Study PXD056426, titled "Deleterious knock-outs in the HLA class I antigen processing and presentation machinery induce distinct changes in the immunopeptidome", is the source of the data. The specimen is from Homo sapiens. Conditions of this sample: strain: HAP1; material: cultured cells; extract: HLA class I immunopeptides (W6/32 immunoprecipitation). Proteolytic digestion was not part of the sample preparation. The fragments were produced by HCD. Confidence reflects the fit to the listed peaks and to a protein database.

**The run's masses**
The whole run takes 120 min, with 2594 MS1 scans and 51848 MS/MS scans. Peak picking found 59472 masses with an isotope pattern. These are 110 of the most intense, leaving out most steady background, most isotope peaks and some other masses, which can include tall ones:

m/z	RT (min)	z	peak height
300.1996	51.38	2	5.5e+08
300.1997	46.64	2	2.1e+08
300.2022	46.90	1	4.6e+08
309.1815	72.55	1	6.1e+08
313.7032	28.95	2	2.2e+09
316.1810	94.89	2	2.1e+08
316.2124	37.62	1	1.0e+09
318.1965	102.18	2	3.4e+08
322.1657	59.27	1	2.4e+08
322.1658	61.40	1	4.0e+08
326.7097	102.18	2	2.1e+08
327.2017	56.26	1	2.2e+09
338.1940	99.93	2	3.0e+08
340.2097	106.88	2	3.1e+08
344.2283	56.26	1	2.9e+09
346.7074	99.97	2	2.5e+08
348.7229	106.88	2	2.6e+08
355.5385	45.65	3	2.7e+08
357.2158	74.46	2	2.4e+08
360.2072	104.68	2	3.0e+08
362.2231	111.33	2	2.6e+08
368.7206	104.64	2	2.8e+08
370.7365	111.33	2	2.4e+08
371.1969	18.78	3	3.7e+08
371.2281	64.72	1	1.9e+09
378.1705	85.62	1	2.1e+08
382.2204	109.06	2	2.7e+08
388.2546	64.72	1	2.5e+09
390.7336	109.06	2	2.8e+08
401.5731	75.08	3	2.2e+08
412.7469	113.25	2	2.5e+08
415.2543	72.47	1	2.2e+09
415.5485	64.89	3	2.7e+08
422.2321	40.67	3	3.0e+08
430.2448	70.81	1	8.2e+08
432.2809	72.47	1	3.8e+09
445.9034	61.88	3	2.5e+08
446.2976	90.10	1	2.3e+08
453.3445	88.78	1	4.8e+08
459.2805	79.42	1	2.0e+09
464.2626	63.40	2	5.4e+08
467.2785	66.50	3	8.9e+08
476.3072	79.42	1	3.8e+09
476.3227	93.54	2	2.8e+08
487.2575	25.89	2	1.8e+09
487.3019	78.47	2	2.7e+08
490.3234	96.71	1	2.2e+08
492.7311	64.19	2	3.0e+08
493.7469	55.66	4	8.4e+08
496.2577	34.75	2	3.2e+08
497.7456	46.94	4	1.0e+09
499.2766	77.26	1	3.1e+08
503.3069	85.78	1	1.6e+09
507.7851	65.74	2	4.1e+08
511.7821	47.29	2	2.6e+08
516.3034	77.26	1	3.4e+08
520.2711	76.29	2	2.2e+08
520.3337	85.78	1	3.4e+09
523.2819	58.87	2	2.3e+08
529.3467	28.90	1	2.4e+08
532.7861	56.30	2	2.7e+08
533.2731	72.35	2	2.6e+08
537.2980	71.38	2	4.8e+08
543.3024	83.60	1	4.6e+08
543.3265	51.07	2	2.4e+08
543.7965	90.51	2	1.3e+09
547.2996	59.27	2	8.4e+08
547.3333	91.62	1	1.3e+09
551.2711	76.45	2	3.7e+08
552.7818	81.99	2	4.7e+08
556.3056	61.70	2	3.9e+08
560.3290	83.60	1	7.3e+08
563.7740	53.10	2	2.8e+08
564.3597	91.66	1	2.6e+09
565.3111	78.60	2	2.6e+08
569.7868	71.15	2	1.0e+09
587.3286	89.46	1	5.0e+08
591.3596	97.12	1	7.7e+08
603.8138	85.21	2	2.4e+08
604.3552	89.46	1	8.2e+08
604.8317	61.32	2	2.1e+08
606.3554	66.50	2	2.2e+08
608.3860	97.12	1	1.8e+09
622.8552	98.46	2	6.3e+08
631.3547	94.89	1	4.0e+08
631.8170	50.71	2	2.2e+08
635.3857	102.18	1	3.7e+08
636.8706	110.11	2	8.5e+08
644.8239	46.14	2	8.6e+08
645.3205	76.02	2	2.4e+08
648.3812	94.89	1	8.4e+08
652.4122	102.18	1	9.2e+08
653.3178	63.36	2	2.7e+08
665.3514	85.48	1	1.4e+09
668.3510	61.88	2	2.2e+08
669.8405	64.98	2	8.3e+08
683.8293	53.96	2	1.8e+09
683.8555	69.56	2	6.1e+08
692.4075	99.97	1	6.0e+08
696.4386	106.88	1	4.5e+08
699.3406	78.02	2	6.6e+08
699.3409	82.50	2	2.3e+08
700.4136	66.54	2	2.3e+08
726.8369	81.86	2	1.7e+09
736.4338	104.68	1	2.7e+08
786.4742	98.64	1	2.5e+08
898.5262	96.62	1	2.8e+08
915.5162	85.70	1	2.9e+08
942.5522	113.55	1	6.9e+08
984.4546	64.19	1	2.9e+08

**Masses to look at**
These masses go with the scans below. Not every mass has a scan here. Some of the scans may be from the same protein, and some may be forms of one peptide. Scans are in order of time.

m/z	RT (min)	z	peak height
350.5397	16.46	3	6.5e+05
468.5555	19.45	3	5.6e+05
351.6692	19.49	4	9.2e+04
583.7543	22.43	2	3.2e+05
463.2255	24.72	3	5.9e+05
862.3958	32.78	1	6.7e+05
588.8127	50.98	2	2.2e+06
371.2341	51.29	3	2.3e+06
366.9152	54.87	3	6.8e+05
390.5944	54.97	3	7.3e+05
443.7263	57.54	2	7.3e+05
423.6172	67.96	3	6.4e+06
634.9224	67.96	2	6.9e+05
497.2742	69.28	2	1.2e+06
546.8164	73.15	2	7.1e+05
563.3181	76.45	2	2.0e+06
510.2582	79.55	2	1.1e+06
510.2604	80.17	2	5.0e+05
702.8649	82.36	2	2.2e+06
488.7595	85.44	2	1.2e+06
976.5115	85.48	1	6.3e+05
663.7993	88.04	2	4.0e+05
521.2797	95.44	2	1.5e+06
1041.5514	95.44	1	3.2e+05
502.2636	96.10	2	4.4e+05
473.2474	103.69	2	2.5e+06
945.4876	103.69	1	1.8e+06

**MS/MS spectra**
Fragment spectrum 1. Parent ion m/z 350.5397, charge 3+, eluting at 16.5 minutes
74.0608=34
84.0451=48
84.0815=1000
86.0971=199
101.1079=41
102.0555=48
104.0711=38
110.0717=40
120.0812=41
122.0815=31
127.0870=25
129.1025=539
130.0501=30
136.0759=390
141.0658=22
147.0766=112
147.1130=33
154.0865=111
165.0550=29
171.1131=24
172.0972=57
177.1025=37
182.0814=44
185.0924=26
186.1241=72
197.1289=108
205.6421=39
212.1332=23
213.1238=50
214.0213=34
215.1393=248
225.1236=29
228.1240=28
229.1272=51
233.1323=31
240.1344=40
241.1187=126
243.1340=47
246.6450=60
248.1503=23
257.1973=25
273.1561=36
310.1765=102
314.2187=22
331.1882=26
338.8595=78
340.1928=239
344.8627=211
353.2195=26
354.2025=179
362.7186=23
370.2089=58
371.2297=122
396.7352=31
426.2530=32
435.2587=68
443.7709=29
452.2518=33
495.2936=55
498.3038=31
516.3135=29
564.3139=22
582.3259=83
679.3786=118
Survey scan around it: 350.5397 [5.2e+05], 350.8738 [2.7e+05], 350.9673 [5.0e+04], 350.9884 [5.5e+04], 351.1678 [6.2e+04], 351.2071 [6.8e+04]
Interpreted peaks: 182.0814 -> y1; 310.1765 -> y2; 495.2936 -> y4; 248.1503 -> y4^2; 582.3259 -> y5; 679.3786 -> y6; 340.1928 -> y6^2; 396.7352 -> y7^2; 371.2297 -> b3; 147.0766 -> y2-17^2; 564.3139 -> y5-18; 331.1882 -> y6-18^2; 452.2518 -> y8-18^2; 240.1344 -> b2-18; 241.1187 -> b2-17; 353.2195 -> b3-18; 354.2025 -> b3-17; 426.2530 -> b8-17^2; 101.1079 -> a1; 344.8627 -> precursor-17^3; 273.1561 -> int. SGK; 314.2187 -> int. GKK; 370.2089 -> int. PSGK; 498.3038 -> int. PSGKK; 84.0451 -> immonium E-18; 84.0815 -> immonium K-17; 86.0971 -> immonium L/I; 102.0555 -> immonium E; 136.0759 -> immonium Y
Rank 1: KELPSGKKY
Confidence in the match: confident, 99%
Could also be: none close
Protein: Peroxiredoxin-6 (PRDX6, P30041)

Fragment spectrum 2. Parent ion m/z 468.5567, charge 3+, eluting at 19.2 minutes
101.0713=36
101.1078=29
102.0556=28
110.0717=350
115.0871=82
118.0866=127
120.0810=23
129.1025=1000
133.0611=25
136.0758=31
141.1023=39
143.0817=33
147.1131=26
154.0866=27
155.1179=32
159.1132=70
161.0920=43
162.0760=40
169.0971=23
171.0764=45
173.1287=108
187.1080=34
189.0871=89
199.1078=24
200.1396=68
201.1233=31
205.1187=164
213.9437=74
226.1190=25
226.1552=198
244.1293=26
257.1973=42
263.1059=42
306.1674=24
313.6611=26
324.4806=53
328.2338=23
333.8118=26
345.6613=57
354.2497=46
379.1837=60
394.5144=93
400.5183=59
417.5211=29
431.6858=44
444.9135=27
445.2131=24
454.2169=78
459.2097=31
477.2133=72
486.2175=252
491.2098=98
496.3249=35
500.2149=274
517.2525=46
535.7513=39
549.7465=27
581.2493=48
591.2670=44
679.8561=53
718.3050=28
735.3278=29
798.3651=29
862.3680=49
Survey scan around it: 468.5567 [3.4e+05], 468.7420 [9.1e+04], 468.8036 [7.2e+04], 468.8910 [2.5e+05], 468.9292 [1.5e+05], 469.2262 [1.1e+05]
Interpreted peaks: 118.0866 -> y1; 205.1187 -> y2; 306.1674 -> y3; 581.2493 -> b5; 718.3050 -> b6; 862.3680 -> b8; 431.6858 -> b8^2; 500.2149 -> b9^2; 549.7465 -> b10^2; 187.1080 -> y2-18; 517.2525 -> b5-64; 798.3651 -> b8-64; 491.2098 -> b9-18^2; 591.2670 -> b11-18^2; 110.0717 -> immonium H; 136.0758 -> immonium Y
Rank 1: RM[Oxidation]YGGHGSHVTSV
Confidence in the match: confident, 99%
Could also be: none close
Protein: Echinoderm microtubule-associated protein-like 3 (EML3, Q32P44)

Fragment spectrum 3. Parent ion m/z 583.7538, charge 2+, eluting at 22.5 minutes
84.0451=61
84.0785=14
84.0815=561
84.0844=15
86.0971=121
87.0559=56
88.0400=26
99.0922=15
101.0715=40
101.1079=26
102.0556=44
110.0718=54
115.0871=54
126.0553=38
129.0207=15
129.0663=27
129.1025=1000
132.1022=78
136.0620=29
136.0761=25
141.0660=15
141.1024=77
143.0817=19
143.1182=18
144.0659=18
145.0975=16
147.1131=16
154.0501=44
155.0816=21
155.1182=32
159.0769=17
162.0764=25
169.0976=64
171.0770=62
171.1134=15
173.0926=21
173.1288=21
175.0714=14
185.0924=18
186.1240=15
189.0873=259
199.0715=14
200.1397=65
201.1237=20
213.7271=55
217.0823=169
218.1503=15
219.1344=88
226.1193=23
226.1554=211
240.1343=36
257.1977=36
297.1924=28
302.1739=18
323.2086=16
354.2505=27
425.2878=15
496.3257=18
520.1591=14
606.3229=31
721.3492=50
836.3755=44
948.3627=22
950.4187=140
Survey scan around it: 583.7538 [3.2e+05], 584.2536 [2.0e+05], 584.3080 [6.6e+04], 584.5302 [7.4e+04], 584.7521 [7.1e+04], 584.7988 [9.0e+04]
Interpreted peaks: 132.1022 -> y1; 219.1344 -> y2; 606.3229 -> y6; 721.3492 -> y7; 836.3755 -> y8; 950.4187 -> y9; 217.0823 -> b2; 948.3627 -> b9; 201.1237 -> y2-18; 199.0715 -> b2-18; 189.0873 -> a2; 84.0451 -> immonium E-18; 86.0971 -> immonium L/I; 87.0559 -> immonium N; 88.0400 -> immonium D; 102.0556 -> immonium E
Rank 1: SENDDRSGSSL
Confidence in the match: confident, 99%
Could also be: none close
Protein: Protein TANC1 (TANC1, Q9C0D5)

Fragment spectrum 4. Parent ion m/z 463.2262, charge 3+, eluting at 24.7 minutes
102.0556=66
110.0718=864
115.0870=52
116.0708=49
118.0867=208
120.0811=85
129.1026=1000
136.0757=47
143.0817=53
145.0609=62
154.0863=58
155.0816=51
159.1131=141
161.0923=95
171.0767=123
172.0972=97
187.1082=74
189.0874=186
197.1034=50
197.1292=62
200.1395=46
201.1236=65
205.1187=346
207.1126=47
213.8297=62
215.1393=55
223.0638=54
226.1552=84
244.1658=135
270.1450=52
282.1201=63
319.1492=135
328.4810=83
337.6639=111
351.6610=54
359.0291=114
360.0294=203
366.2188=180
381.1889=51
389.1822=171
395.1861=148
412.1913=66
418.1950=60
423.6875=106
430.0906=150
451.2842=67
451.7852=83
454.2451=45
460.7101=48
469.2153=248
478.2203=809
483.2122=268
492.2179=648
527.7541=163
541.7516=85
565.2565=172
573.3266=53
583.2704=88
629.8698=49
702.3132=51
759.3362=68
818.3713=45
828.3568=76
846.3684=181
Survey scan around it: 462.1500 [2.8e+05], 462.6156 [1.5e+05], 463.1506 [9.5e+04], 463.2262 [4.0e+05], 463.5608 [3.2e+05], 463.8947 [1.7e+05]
Against scan 2, this peptide measures about 15.99 Da lighter. The peaks in common include scan 2's y1 and y2. Shifted by that mass, divided by the ion's charge: scan 2's b5 to 565.2565, b6 to 702.3132, b8 to 846.3684, b8^2 to 423.6875, b9^2 to 492.2179.
Interpreted peaks: 118.0867 -> y1; 205.1187 -> y2; 565.2565 -> b5; 702.3132 -> b6; 351.6610 -> b6^2; 759.3362 -> b7; 846.3684 -> b8; 423.6875 -> b8^2; 492.2179 -> b9^2; 541.7516 -> b10^2; 187.1082 -> y2-18; 828.3568 -> b8-18; 483.2122 -> b9-18^2; 583.2704 -> b11-18^2; 818.3713 -> a8; 282.1201 -> int. HGS; 381.1889 -> int. GSHV; 110.0718 -> immonium H; 136.0757 -> immonium Y
Rank 1: RMYGGHGSHVTSV
Confidence in the match: confident, 99%
Could also be: none close
Protein: Echinoderm microtubule-associated protein-like 3 (EML3, Q32P44)

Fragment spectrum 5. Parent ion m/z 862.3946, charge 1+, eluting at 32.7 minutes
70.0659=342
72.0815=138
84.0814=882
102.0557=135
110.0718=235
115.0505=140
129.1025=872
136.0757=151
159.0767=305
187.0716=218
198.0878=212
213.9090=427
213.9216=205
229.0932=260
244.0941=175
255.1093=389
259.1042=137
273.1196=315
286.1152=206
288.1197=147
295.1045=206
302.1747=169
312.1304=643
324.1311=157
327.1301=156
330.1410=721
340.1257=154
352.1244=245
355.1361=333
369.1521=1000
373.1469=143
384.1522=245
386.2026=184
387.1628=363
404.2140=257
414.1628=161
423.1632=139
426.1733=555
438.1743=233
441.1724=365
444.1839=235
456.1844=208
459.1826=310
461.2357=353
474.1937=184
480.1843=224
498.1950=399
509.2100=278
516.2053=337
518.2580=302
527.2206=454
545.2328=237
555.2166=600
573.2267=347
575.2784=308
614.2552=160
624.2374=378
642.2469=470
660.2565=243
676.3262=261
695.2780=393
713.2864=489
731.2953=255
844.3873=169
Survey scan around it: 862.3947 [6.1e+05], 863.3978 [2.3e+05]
Interpreted peaks: 404.2140 -> y5; 461.2357 -> y6; 518.2580 -> y7; 575.2784 -> y8; 676.3262 -> y9; 187.0716 -> b2; 288.1197 -> b3; 459.1826 -> b6; 516.2053 -> b7; 573.2267 -> b8; 660.2565 -> b9; 731.2953 -> b10; 386.2026 -> y5-18; 384.1522 -> b5-18; 441.1724 -> b6-18; 498.1950 -> b7-18; 555.2166 -> b8-18; 642.2469 -> b9-18; 713.2864 -> b10-18; 159.0767 -> a2; 545.2328 -> a8; 844.3873 -> precursor-18; 229.0932 -> int. GGGG; 259.1042 -> int. GGGS; 273.1196 -> int. TGGG; 102.0557 -> immonium E
Rank 1: GETGGGGGSAL
Confidence in the match: confident, 99%
Could also be: none close
Protein: E3 ubiquitin-protein ligase ARIH1 (ARIH1, Q9Y4X5)

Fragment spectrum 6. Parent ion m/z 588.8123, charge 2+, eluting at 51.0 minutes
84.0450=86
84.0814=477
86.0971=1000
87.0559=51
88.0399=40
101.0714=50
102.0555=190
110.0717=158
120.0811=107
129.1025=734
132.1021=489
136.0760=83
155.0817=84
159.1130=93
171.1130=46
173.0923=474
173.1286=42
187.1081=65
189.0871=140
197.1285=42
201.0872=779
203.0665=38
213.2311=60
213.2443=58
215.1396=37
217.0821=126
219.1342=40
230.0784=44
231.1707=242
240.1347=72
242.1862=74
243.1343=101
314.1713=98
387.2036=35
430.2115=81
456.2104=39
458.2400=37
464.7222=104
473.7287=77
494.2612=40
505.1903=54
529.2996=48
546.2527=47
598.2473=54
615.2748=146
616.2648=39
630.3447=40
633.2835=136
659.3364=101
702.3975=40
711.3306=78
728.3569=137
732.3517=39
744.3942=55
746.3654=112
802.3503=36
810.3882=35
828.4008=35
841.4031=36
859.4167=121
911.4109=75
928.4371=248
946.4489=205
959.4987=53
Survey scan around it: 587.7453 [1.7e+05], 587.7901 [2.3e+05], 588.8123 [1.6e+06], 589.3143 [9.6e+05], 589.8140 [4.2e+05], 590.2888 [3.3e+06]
Interpreted peaks: 132.1021 -> y1; 231.1707 -> y2; 201.0872 -> b2; 314.1713 -> b3; 529.2996 -> b5; 630.3447 -> b6; 744.3942 -> b7; 859.4167 -> b8; 430.2115 -> b8^2; 946.4489 -> b9; 473.7287 -> b9^2; 959.4987 -> y9-17; 841.4031 -> b8-18; 928.4371 -> b9-18; 464.7222 -> b9-18^2; 173.0923 -> a2; 159.1130 -> int. SV-28; 187.1081 -> int. SV; 189.0871 -> int. ST; 203.0665 -> int. DS; 215.1396 -> int. EI-28; 230.0784 -> int. ND; 242.1862 -> int. IK; 243.1343 -> int. EI; 84.0450 -> immonium E-18; 84.0814 -> immonium K-17; 86.0971 -> immonium L/I; 87.0559 -> immonium N; 88.0399 -> immonium D; 102.0555 -> immonium E
Rank 1: AEIKSTNDSVL
Confidence in the match: confident, 99%
Could also be: none close
Protein: Echinoderm microtubule-associated protein-like 3 (EML3, Q32P44)

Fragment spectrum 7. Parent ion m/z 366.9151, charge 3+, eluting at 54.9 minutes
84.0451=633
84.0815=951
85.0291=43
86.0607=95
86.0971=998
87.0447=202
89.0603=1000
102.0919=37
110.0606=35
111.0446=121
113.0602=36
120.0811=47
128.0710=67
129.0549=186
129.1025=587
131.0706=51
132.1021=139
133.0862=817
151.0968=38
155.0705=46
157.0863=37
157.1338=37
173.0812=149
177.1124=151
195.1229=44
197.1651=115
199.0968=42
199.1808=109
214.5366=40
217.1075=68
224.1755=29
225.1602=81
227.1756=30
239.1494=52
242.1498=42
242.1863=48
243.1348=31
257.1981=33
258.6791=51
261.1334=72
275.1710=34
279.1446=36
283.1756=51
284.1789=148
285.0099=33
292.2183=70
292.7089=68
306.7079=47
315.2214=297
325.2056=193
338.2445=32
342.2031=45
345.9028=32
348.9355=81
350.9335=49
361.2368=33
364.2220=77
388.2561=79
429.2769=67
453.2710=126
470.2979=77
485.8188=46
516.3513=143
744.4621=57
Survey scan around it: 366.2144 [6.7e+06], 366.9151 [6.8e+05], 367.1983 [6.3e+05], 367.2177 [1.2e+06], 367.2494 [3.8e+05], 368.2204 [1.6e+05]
Interpreted peaks: 132.1021 -> y1; 388.2561 -> y3; 516.3513 -> y4; 258.6791 -> y4^2; 315.2214 -> y5^2; 744.4621 -> y6; 429.2769 -> y7^2; 485.8188 -> y8^2; 242.1863 -> b2; 470.2979 -> b4; 242.1498 -> y2-18; 243.1348 -> y2-17; 306.7079 -> y5-17^2; 364.2220 -> y6-17^2; 224.1755 -> b2-18; 225.1602 -> b2-17; 338.2445 -> b3-17; 453.2710 -> b4-17; 361.2368 -> precursor-17^3; 342.2031 -> int. LLD; 84.0451 -> immonium Q-17; 84.0815 -> immonium K-17; 86.0971 -> immonium L/I
Rank 1: KLLDLKKQL
Confidence in the match: confident, 99%
Could also be: none close
Protein: Methionine--tRNA ligase, cytoplasmic (MARS1, P56192)

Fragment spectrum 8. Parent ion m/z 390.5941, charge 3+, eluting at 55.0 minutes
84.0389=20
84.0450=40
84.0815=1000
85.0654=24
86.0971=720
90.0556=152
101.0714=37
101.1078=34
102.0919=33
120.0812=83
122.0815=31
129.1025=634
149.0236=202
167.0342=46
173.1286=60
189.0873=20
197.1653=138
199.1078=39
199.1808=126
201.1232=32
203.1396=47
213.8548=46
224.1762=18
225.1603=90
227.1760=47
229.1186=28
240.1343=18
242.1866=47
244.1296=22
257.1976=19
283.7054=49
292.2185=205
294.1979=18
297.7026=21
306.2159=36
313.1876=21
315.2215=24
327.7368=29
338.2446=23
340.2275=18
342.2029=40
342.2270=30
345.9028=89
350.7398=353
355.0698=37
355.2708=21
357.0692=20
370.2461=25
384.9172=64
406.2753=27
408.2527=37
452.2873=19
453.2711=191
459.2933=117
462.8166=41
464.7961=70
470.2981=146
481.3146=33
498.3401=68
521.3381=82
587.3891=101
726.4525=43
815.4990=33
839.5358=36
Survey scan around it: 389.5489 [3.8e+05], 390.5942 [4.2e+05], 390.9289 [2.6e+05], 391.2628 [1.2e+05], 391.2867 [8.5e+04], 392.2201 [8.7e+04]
Relative to scan 7, the neutral mass is about 71.04 Da heavier. Recurring here: that scan's b2 and b4. Moved by the same mass, divided by the ion's charge: scan 7's y1 to 203.1396 (y2 here), y3 to 459.2933 (y4 here), y4 to 587.3891 (y5 here), y4^2 to 294.1979 (y5^2 here), y5^2 to 350.7398 (y6^2 here).
Interpreted peaks: 90.0556 -> y1; 203.1396 -> y2; 459.2933 -> y4; 587.3891 -> y5; 294.1979 -> y5^2; 350.7398 -> y6^2; 815.4990 -> y7; 408.2527 -> y7^2; 464.7961 -> y8^2; 521.3381 -> y9^2; 242.1866 -> b2; 355.2708 -> b3; 470.2981 -> b4; 313.1876 -> y3-18; 342.2270 -> y6-17^2; 224.1762 -> b2-18; 225.1603 -> b2-17; 338.2446 -> b3-17; 452.2873 -> b4-18; 453.2711 -> b4-17; 101.1078 -> a1; 384.9172 -> precursor-17^3; 199.1808 -> int. LL-28; 201.1232 -> int. LD-28; 227.1760 -> int. LL; 229.1186 -> int. LD; 257.1976 -> int. KK; 342.2029 -> int. LLD; 370.2461 -> int. KQL; 498.3401 -> int. LKKQ; 84.0450 -> immonium Q-17; 84.0815 -> immonium K-17; 86.0971 -> immonium L/I; 101.0714 -> immonium Q
Rank 1: KLLDLKKQLA
Confidence in the match: confident, 99%
Could also be: none close
Protein: Methionine--tRNA ligase, cytoplasmic (MARS1, P56192)

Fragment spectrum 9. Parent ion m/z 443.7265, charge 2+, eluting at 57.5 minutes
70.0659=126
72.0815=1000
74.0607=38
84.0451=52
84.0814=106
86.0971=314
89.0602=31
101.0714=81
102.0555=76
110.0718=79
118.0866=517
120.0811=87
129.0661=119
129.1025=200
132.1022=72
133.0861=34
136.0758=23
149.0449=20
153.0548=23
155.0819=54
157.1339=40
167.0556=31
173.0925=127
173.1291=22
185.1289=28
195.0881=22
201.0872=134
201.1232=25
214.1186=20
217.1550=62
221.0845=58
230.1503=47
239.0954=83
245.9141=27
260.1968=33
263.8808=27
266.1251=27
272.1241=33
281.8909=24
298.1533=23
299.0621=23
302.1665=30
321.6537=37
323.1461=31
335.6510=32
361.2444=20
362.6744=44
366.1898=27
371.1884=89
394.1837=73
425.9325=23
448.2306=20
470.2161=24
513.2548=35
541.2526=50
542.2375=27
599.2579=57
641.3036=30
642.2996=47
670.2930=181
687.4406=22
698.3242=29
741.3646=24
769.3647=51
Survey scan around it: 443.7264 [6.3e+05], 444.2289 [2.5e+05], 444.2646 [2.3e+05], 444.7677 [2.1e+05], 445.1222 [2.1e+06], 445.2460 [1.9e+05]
Interpreted peaks: 118.0866 -> y1; 217.1550 -> y2; 129.0661 -> b2; 394.1837 -> b5; 541.2526 -> b6; 670.2930 -> b7; 335.6510 -> b7^2; 769.3647 -> b8; 101.0714 -> a2; 366.1898 -> a5; 513.2548 -> a6; 642.2996 -> a7; 741.3646 -> a8; 195.0881 -> int. GH; 266.1251 -> int. AGH; 323.1461 -> int. GAGH; 72.0815 -> immonium V; 84.0451 -> immonium E-18; 102.0555 -> immonium E; 110.0718 -> immonium H; 120.0811 -> immonium F
Rank 1: AGAGHFEVV
Confidence in the match: leaning, 75%
Could also be: none close
Protein: Protein fem-1 homolog B (FEM1B, Q9UK73), if the peptide is right

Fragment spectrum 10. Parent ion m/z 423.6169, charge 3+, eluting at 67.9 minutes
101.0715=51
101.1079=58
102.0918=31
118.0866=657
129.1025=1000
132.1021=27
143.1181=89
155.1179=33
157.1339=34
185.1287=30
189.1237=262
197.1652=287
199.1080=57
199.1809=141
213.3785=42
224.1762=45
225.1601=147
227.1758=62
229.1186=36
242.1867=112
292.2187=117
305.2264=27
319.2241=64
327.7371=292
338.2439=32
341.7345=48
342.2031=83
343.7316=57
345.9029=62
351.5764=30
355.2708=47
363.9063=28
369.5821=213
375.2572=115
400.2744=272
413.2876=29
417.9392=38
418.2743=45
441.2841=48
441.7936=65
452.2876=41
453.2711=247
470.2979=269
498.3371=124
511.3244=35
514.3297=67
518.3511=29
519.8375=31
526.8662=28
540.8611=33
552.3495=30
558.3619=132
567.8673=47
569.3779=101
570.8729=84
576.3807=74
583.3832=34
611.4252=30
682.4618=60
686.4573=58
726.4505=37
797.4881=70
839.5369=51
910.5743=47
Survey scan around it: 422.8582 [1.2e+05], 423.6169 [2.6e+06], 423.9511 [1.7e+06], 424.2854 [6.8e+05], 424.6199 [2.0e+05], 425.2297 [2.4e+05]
Compared with scan 8, the neutral mass is about 99.07 Da heavier. Recurring here: scan 8's b2, b3 and b4. Moved by the same mass, divided by the ion's charge: scan 8's y1 to 189.1237 (y2 here), y4 to 558.3619 (y5 here), y5 to 686.4573 (y6 here), y5^2 to 343.7316 (y6^2 here), y6^2 to 400.2744 (y7^2 here).
Interpreted peaks: 118.0866 -> y1; 189.1237 -> y2; 558.3619 -> y5; 686.4573 -> y6; 343.7316 -> y6^2; 400.2744 -> y7^2; 514.3297 -> y9^2; 570.8729 -> y10^2; 242.1867 -> b2; 355.2708 -> b3; 470.2979 -> b4; 583.3832 -> b5; 540.8611 -> b9^2; 576.3807 -> b10^2; 224.1762 -> b2-18; 225.1601 -> b2-17; 338.2439 -> b3-17; 452.2876 -> b4-18; 453.2711 -> b4-17; 567.8673 -> b10-17^2; 101.1079 -> a1; 417.9392 -> precursor-17^3; 157.1339 -> int. LA-28; 185.1287 -> int. LA; 199.1809 -> int. LL-28; 227.1758 -> int. LL; 229.1186 -> int. LD; 342.2031 -> int. LLD; 441.2841 -> int. KQLA; 498.3371 -> int. LKKQ; 101.0715 -> immonium Q; 418.2743 -> precursor-17^3 M+1
Rank 1: KLLDLKKQLAV
Confidence in the match: confident, 99%
Could also be: none close
Protein: Methionine--tRNA ligase, cytoplasmic (MARS1, P56192)

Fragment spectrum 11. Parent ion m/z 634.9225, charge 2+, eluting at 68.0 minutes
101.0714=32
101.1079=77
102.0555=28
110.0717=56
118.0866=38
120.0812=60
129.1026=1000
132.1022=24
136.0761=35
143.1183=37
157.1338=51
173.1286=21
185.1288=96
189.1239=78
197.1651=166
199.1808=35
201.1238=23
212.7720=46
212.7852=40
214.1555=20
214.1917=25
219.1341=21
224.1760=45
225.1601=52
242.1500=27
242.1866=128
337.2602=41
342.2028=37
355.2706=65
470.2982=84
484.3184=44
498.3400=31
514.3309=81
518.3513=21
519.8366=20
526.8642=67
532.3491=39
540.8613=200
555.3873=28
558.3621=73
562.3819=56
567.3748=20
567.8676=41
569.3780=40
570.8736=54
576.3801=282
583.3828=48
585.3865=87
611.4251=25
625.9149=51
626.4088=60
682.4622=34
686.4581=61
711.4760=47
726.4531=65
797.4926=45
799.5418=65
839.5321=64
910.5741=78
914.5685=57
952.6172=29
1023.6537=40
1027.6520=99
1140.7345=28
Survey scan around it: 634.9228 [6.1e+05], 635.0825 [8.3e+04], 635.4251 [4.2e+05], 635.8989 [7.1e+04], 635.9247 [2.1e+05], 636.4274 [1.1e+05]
Same neutral mass as scan 10, at another charge and at about the same time. Recurring here: that scan's b9^2, b10^2, y1, y2, y5, y6, y9^2 and y10^2.
Interpreted peaks: 118.0866 -> y1; 189.1239 -> y2; 558.3621 -> y5; 686.4581 -> y6; 799.5418 -> y7; 914.5685 -> y8; 1027.6520 -> y9; 514.3309 -> y9^2; 1140.7345 -> y10; 570.8736 -> y10^2; 242.1866 -> b2; 355.2706 -> b3; 470.2982 -> b4; 583.3828 -> b5; 711.4760 -> b6; 484.3184 -> b8^2; 540.8613 -> b9^2; 576.3801 -> b10^2; 224.1760 -> b2-18; 225.1601 -> b2-17; 337.2602 -> b3-18; 532.3491 -> b9-17^2; 567.3748 -> b10-18^2; 567.8676 -> b10-17^2; 101.1079 -> a1; 214.1917 -> a2; 555.3873 -> a5; 625.9149 -> precursor-18^2; 626.4088 -> precursor-17^2; 157.1338 -> int. LA-28; 185.1288 -> int. LA; 214.1555 -> int. QL-28; 242.1500 -> int. QL; 342.2028 -> int. LLD; 498.3400 -> int. LKKQ; 101.0714 -> immonium Q
Rank 1: KLLDLKKQLAV
Confidence in the match: confident, 99%
Could also be: none close
Protein: Methionine--tRNA ligase, cytoplasmic (MARS1, P56192)

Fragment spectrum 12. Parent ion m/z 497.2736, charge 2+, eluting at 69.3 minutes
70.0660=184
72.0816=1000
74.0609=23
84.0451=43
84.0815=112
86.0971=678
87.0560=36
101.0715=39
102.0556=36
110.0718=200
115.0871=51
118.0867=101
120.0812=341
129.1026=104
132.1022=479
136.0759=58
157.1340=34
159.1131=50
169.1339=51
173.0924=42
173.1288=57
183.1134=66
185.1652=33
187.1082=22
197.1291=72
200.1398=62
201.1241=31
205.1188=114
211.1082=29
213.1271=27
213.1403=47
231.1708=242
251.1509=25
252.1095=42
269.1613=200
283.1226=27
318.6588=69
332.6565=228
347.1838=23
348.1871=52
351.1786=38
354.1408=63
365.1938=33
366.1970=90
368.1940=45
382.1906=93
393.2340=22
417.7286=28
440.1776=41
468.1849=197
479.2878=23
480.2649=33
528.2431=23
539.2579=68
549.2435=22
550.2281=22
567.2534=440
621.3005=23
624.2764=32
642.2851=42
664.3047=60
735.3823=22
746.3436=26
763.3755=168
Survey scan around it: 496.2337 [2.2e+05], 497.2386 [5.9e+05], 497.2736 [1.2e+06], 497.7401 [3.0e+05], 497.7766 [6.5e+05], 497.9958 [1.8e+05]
Interpreted peaks: 132.1022 -> y1; 231.1708 -> y2; 354.1408 -> b3; 468.1849 -> b4; 567.2534 -> b5; 664.3047 -> b6; 332.6565 -> b6^2; 763.3755 -> b7; 382.1906 -> b7^2; 549.2435 -> b5-18; 550.2281 -> b5-17; 746.3436 -> b7-17; 539.2579 -> a5; 735.3823 -> a7; 169.1339 -> int. VP-28; 197.1291 -> int. VP; 252.1095 -> int. HN; 351.1786 -> int. HNV; 70.0660 -> immonium P; 72.0816 -> immonium V; 84.0451 -> immonium E-18; 86.0971 -> immonium L/I; 87.0560 -> immonium N; 102.0556 -> immonium E; 110.0718 -> immonium H
Rank 1: SEHNVPVVI
Confidence in the match: confident, 99%
Could also be: none close
Protein: Gamma-2-syntrophin (SNTG2, Q9NY99)

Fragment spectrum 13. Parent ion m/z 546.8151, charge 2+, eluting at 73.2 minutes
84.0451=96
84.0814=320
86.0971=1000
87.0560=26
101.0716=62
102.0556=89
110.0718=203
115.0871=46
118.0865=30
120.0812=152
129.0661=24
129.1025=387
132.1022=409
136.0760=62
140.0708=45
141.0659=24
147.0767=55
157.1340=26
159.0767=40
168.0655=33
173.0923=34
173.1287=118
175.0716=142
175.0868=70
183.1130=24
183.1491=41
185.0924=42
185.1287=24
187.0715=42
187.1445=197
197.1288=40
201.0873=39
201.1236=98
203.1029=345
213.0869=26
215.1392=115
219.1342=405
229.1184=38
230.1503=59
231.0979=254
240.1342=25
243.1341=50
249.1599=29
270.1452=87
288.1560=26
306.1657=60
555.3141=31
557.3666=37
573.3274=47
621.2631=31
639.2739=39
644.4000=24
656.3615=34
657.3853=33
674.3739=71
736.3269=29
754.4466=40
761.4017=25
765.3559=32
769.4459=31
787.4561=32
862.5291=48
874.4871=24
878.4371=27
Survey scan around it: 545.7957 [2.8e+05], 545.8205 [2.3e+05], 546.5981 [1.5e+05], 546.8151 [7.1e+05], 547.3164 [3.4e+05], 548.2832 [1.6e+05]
Interpreted peaks: 132.1022 -> y1; 219.1342 -> y2; 306.1657 -> y3; 862.5291 -> y8; 231.0979 -> b2; 573.3274 -> b5; 674.3739 -> b6; 787.4561 -> b7; 874.4871 -> b8; 201.1236 -> y2-18; 288.1560 -> y3-18; 213.0869 -> b2-18; 555.3141 -> b5-18; 656.3615 -> b6-18; 769.4459 -> b7-18; 203.1029 -> a2; 147.0767 -> int. SS-28; 175.0716 -> int. SS; 187.1445 -> int. IT-28; 197.1288 -> int. IT-18; 215.1392 -> int. IT; 230.1503 -> int. TK; 84.0451 -> immonium E-18; 84.0814 -> immonium K-17; 86.0971 -> immonium L/I; 102.0556 -> immonium E
Rank 1: TETKITISSL
Confidence in the match: confident, 99%
Could also be: none close
Protein: Insulin-like growth factor 2 mRNA-binding protein 1 (IGF2BP1, Q9NZI8)

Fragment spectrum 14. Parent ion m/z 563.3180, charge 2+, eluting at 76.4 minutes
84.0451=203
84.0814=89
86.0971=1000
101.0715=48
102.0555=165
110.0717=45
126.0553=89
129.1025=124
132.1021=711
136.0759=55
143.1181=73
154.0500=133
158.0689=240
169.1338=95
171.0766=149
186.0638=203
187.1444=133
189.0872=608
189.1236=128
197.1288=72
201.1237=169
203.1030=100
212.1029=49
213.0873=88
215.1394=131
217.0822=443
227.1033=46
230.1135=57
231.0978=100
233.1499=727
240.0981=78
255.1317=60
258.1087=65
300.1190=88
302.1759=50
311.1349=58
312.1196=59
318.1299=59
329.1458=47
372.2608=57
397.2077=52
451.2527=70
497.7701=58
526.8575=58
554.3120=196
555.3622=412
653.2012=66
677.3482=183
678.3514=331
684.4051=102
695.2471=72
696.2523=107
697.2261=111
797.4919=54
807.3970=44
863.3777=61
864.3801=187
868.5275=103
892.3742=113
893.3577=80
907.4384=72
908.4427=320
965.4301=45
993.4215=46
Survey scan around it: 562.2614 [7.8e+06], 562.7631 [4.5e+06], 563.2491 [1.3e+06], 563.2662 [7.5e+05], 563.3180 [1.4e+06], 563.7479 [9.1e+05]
Interpreted peaks: 132.1021 -> y1; 555.3622 -> y5; 684.4051 -> y6; 797.4919 -> y7; 868.5275 -> y8; 258.1087 -> b2; 329.1458 -> b3; 497.7701 -> b9^2; 240.0981 -> b2-18; 311.1349 -> b3-18; 312.1196 -> b3-17; 101.0715 -> a1; 230.1135 -> a2; 554.3120 -> precursor-18^2; 397.2077 -> int. EPAV; 84.0451 -> immonium E-18; 86.0971 -> immonium L/I; 102.0555 -> immonium E
Rank 1: QEALEPAVRL
Confidence in the match: confident, 99%
Could also be: none close
Protein: Exosome complex component MTR3 (EXOSC6, Q5RKV6)

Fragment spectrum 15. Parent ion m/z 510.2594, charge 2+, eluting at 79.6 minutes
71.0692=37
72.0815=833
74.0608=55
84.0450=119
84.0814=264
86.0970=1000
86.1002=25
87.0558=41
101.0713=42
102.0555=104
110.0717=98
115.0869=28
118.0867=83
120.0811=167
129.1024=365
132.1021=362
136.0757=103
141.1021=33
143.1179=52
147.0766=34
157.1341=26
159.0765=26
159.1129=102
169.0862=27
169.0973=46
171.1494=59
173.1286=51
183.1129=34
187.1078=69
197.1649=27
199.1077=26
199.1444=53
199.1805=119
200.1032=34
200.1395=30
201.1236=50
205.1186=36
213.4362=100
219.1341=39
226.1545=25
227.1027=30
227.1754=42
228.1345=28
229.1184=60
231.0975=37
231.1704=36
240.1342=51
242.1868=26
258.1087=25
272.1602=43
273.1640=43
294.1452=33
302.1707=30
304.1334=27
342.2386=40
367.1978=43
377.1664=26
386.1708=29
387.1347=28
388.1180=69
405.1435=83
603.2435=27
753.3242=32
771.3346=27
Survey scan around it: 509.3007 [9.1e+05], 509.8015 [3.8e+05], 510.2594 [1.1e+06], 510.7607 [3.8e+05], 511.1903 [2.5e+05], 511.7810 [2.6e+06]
Interpreted peaks: 132.1021 -> y1; 231.1704 -> y2; 258.1087 -> b2; 405.1435 -> b3; 603.2435 -> b5; 387.1347 -> b3-18; 388.1180 -> b3-17; 771.3346 -> b7-18; 101.0713 -> a1; 159.1129 -> int. VS-28; 169.0973 -> int. VS-18; 173.1286 -> int. TV-28; 183.1129 -> int. TV-18; 187.1078 -> int. VS; 199.1077 -> int. PT; 201.1236 -> int. TV; 72.0815 -> immonium V; 74.0608 -> immonium T; 84.0450 -> immonium E-18; 86.0970 -> immonium L/I; 102.0555 -> immonium E
Rank 1: QEM[Oxidation]PTVSVL
Confidence in the match: confident, 98%
Could also be: none close
Protein: Protein PAT1 homolog 1 (PATL1, Q86TB9)

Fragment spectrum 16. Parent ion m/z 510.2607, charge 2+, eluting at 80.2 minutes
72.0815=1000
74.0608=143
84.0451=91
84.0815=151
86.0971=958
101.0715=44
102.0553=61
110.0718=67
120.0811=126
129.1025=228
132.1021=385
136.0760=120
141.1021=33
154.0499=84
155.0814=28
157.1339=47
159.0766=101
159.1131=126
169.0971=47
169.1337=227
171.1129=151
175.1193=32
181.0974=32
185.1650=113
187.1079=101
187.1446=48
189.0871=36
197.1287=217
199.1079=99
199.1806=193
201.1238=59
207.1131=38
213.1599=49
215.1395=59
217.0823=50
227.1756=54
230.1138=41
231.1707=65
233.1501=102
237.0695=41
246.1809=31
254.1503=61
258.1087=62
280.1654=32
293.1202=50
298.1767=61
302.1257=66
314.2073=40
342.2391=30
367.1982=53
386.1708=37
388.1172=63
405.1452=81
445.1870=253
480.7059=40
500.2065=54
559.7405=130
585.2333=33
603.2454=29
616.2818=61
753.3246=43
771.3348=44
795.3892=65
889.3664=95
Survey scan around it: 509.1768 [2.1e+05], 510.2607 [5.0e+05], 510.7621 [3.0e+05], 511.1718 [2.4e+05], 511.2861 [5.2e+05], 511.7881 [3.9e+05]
The same precursor as scan 15. The peaks in common include that scan's b2, b3, b5, y1 and y2.
Interpreted peaks: 132.1021 -> y1; 231.1707 -> y2; 258.1087 -> b2; 405.1452 -> b3; 603.2454 -> b5; 213.1599 -> y2-18; 388.1172 -> b3-17; 585.2333 -> b5-18; 771.3348 -> b7-18; 101.0715 -> a1; 230.1138 -> a2; 280.1654 -> int. PTV-18; 298.1767 -> int. PTV; 72.0815 -> immonium V; 74.0608 -> immonium T; 84.0451 -> immonium E-18; 86.0971 -> immonium L/I; 102.0553 -> immonium E
Rank 1: QEM[Oxidation]PTVSVL
Confidence in the match: confident, 99%
Could also be: none close
Protein: Protein PAT1 homolog 1 (PATL1, Q86TB9)

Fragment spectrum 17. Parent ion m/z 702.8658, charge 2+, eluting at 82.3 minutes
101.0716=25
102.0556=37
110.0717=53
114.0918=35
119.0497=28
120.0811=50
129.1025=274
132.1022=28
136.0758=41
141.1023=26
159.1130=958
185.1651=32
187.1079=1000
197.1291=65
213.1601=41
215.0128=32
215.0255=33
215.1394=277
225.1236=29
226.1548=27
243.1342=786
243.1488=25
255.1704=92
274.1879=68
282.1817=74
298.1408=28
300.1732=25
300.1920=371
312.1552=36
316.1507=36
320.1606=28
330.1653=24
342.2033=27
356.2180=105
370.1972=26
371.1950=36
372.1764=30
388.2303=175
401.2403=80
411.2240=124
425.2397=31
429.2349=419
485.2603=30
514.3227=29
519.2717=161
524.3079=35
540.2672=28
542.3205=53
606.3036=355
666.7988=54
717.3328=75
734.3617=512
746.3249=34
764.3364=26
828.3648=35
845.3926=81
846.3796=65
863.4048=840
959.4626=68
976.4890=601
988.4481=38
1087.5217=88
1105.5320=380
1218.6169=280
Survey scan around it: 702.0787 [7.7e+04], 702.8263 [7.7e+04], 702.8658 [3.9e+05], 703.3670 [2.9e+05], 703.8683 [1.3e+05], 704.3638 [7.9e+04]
Interpreted peaks: 274.1879 -> y2; 388.2303 -> y3; 519.2717 -> y4; 606.3036 -> y5; 734.3617 -> y6; 863.4048 -> y7; 976.4890 -> y8; 1105.5320 -> y9; 1218.6169 -> y10; 187.1079 -> b2; 300.1920 -> b3; 429.2349 -> b4; 542.3205 -> b5; 717.3328 -> y6-17; 845.3926 -> y7-18; 846.3796 -> y7-17; 959.4626 -> y8-17; 1087.5217 -> y9-18; 282.1817 -> b3-18; 411.2240 -> b4-18; 524.3079 -> b5-18; 159.1130 -> a2; 401.2403 -> a4; 514.3227 -> a5; 185.1651 -> int. VL-28; 213.1601 -> int. VL; 215.1394 -> int. LE-28; 225.1236 -> int. LE-18; 243.1342 -> int. LE; 342.2033 -> int. VLE; 356.2180 -> int. LEI; 371.1950 -> int. IEQ; 372.1764 -> int. EIE; 485.2603 -> int. LEIE; 101.0716 -> immonium Q; 102.0556 -> immonium E
Rank 1: SVLEIEQSMNRV
Confidence in the match: confident, 99%
Could also be: none close
Protein: Protein fem-1 homolog B (FEM1B, Q9UK73)

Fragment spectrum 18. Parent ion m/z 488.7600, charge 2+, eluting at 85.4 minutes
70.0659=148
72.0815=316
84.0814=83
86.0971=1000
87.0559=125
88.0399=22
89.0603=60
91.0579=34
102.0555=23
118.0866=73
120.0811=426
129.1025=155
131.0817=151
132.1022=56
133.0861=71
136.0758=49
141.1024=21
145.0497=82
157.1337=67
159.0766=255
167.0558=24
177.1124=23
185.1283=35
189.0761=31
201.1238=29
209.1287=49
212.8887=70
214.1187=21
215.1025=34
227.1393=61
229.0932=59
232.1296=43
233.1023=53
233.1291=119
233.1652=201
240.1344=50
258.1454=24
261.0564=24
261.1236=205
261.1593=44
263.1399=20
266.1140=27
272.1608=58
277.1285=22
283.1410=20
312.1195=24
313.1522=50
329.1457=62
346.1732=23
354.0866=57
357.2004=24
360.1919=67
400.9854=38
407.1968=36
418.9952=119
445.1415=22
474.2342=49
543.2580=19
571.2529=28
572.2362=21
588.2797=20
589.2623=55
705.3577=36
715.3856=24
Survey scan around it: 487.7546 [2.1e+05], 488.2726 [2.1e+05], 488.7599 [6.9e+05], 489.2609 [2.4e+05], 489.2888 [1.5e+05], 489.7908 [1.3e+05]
Interpreted peaks: 118.0866 -> y1; 232.1296 -> y2; 346.1732 -> y3; 705.3577 -> y6; 159.0766 -> b2; 272.1608 -> b3; 214.1187 -> y2-18; 215.1025 -> y2-17; 329.1457 -> y3-17; 131.0817 -> a2; 157.1337 -> int. AL-28; 185.1283 -> int. AL; 229.0932 -> int. NN; 233.1291 -> int. PY-28; 261.1236 -> int. PY; 263.1399 -> int. YV; 360.1919 -> int. PYV; 474.2342 -> int. PYVN; 588.2797 -> int. PYVNN; 70.0659 -> immonium P; 72.0815 -> immonium V; 86.0971 -> immonium L/I; 87.0559 -> immonium N; 136.0758 -> immonium Y
Rank 1: SALPYVNNV
Confidence in the match: confident, 99%
Could also be: none close
Protein: Methionine--tRNA ligase, cytoplasmic (MARS1, P56192)

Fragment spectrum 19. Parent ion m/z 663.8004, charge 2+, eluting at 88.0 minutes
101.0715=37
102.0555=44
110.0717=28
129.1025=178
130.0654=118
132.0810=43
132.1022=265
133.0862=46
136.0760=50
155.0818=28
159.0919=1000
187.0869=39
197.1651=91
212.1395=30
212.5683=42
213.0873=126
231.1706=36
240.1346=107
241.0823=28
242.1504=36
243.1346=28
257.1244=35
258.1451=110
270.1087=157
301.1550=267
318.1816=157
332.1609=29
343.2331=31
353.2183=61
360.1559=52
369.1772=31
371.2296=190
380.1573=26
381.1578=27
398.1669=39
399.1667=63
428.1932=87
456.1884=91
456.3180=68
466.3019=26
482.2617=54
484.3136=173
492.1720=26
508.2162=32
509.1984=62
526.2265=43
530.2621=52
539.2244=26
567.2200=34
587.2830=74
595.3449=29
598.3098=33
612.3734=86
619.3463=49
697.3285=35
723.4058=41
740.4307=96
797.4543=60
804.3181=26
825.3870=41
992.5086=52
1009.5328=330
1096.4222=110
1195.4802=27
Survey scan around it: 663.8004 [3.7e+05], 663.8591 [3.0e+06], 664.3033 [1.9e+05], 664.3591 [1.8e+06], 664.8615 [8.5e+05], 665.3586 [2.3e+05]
Interpreted peaks: 132.1022 -> y1; 231.1706 -> y2; 241.0823 -> b2; 804.3181 -> b6; 1096.4222 -> b8; 213.0873 -> a2; 101.0715 -> immonium Q; 102.0555 -> immonium E; 136.0760 -> immonium Y
Rank 1: [Gln->pyro-Glu]-QEEDYRYEVL
Confidence in the match: fairly confident, 90%
Could also be: none close
Protein: E3 ubiquitin-protein ligase ARIH1 (ARIH1, Q9Y4X5)
Apparently also in the isolation window: KEIIQQGPDWL/2 at m/z 663.86, with 258.1451 -> b2; 318.1816 -> y2; 371.2296 -> b3; 484.3136 -> b4; 530.2621 -> y4; 587.2830 -> y5; 612.3734 -> b5; 740.4307 -> b6; 797.4543 -> b7; 1009.5328 -> b9

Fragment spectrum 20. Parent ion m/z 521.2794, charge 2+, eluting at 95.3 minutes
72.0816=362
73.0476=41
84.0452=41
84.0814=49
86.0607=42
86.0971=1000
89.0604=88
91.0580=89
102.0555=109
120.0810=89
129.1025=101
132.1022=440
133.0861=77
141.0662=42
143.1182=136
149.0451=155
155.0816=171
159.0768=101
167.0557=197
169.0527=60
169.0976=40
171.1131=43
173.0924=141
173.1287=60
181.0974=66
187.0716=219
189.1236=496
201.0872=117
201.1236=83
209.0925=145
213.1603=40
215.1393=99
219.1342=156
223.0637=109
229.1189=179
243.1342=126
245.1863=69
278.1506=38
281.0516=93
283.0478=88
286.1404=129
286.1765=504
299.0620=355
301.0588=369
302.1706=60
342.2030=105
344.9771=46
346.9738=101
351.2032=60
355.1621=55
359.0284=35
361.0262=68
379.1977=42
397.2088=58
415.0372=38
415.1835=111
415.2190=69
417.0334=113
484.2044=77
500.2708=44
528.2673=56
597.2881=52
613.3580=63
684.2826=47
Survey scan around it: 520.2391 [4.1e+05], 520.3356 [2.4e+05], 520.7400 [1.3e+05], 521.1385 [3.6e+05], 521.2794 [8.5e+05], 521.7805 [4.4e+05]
Interpreted peaks: 132.1022 -> y1; 189.1236 -> y2; 286.1765 -> y3; 415.2190 -> y4; 187.0716 -> b2; 286.1404 -> b3; 415.1835 -> b4; 528.2673 -> b5; 171.1131 -> y2-18; 397.2088 -> y4-18; 159.0768 -> a2; 500.2708 -> a5; 155.0816 -> int. PG; 201.1236 -> int. EV-28; 213.1603 -> int. LV; 215.1393 -> int. EL-28; 229.1189 -> int. EV; 243.1342 -> int. EL; 342.2030 -> int. VEL; 72.0816 -> immonium V; 84.0452 -> immonium E-18; 86.0971 -> immonium L/I; 102.0555 -> immonium E
Rank 1: GEVELVEPGL
Confidence in the match: confident, 99%
Could also be: none close
Protein: E3 ubiquitin-protein ligase ARIH1 (ARIH1, Q9Y4X5)

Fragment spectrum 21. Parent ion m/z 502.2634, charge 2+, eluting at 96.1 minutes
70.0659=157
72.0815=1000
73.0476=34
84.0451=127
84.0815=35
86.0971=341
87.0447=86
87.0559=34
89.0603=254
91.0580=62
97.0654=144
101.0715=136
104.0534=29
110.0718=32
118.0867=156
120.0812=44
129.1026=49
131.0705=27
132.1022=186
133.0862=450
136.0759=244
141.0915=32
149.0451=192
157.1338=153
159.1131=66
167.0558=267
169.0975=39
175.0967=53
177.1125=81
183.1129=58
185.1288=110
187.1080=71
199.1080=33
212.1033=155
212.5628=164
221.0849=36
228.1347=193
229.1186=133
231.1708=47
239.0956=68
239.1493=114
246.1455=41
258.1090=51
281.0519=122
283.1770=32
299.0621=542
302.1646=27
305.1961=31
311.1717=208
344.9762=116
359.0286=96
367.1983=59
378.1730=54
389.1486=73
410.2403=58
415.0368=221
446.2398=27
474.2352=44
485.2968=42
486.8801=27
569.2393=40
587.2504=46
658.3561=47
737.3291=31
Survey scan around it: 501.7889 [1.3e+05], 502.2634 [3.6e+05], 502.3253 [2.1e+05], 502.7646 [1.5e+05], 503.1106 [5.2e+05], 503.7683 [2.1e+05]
Relative to scan 15, this peptide measures about 15.99 Da lighter. Shared peaks include that scan's b2, y1 and y2. Moved by the same mass: scan 15's b3 to 389.1486, b5 to 587.2504.
Interpreted peaks: 132.1022 -> y1; 231.1708 -> y2; 258.1090 -> b2; 389.1486 -> b3; 587.2504 -> b5; 569.2393 -> b5-18; 101.0715 -> a1; 70.0659 -> immonium P; 72.0815 -> immonium V; 84.0451 -> immonium E-18; 86.0971 -> immonium L/I; 104.0534 -> immonium M
Rank 1: QEMPTVSVL
Confidence in the match: fairly confident, 95%
Could also be: none close
Protein: Protein PAT1 homolog 1 (PATL1, Q86TB9)

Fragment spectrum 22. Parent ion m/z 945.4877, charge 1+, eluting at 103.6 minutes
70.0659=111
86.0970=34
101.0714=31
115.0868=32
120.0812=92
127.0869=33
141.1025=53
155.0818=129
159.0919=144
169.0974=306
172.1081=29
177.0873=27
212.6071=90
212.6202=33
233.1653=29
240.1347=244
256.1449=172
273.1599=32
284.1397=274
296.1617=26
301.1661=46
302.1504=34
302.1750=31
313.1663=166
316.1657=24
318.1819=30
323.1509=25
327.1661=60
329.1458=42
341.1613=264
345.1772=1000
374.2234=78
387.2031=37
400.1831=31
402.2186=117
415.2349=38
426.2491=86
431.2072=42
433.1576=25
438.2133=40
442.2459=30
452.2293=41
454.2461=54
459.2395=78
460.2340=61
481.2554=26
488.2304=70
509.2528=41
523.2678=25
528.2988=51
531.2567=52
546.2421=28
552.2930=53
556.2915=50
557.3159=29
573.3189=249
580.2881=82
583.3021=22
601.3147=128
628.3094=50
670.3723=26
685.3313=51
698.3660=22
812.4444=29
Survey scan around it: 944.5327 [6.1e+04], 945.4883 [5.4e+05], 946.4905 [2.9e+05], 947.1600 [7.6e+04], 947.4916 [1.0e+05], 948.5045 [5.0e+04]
Interpreted peaks: 177.0873 -> y2; 345.1772 -> y4; 531.2567 -> y5; 628.3094 -> y6; 685.3313 -> y7; 318.1819 -> b3; 415.2349 -> b4; 601.3147 -> b5; 698.3660 -> b6; 327.1661 -> y4-18; 583.3021 -> b5-18; 233.1653 -> a2; 573.3189 -> a5; 670.3723 -> a6; 240.1347 -> int. PAA; 341.1613 -> int. GPW; 438.2133 -> int. GPWP; 452.2293 -> int. PWPA; 454.2461 -> int. LGPW; 523.2678 -> int. PWPAA; 70.0659 -> immonium P; 86.0970 -> immonium L/I; 120.0812 -> immonium F; 159.0919 -> immonium W
Rank 1: FLGPWPAAS
Confidence in the match: confident, 99%
Could also be: none close
Protein: Alpha-2-macroglobulin receptor-associated protein (LRPAP1, P30533)

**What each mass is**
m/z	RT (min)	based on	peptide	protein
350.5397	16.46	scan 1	KELPSGKKY	PRDX6
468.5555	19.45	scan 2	RM[Oxidation]YGGHGSHVTSV	EML3
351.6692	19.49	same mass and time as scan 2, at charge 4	RM[Oxidation]YGGHGSHVTSV	EML3
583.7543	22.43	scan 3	SENDDRSGSSL	TANC1
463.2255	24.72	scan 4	RMYGGHGSHVTSV	EML3
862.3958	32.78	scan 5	GETGGGGGSAL	ARIH1
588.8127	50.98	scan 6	AEIKSTNDSVL	EML3
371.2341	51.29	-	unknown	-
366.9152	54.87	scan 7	KLLDLKKQL	MARS1
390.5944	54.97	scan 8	KLLDLKKQLA	MARS1
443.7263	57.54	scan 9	AGAGHFEVV (uncertain)	FEM1B, if the peptide is right
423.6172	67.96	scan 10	KLLDLKKQLAV	MARS1
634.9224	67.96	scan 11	KLLDLKKQLAV	MARS1
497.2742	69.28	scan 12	SEHNVPVVI	SNTG2
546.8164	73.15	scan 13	TETKITISSL	IGF2BP1
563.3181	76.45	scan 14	QEALEPAVRL	EXOSC6
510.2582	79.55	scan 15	QEM[Oxidation]PTVSVL	PATL1
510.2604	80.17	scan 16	QEM[Oxidation]PTVSVL	PATL1
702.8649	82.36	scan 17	SVLEIEQSMNRV	FEM1B
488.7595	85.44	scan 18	SALPYVNNV	MARS1
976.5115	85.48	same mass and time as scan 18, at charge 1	SALPYVNNV	MARS1
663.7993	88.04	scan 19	[Gln->pyro-Glu]-QEEDYRYEVL	ARIH1
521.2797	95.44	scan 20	GEVELVEPGL	ARIH1
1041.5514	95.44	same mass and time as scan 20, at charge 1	GEVELVEPGL	ARIH1
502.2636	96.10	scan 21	QEMPTVSVL	PATL1
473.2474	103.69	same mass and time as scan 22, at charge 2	FLGPWPAAS	LRPAP1
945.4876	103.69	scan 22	FLGPWPAAS	LRPAP1

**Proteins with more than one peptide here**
- Scans 2, 4 and 6: 2 peptides of Echinoderm microtubule-associated protein-like 3 (EML3, Q32P44). These scans cover residues 399-409 and 833-845 of its 896 residues.
- Scans 5, 19 and 20: 3 peptides of E3 ubiquitin-protein ligase ARIH1 (ARIH1, Q9Y4X5). These scans cover residues 43-52, 64-74 and 95-104 of its 557 residues.
- Scans 7, 8, 10, 11 and 18: 4 peptides of Methionine--tRNA ligase, cytoplasmic (MARS1, P56192). These scans cover residues 270-278 and 875-885 of its 900 residues.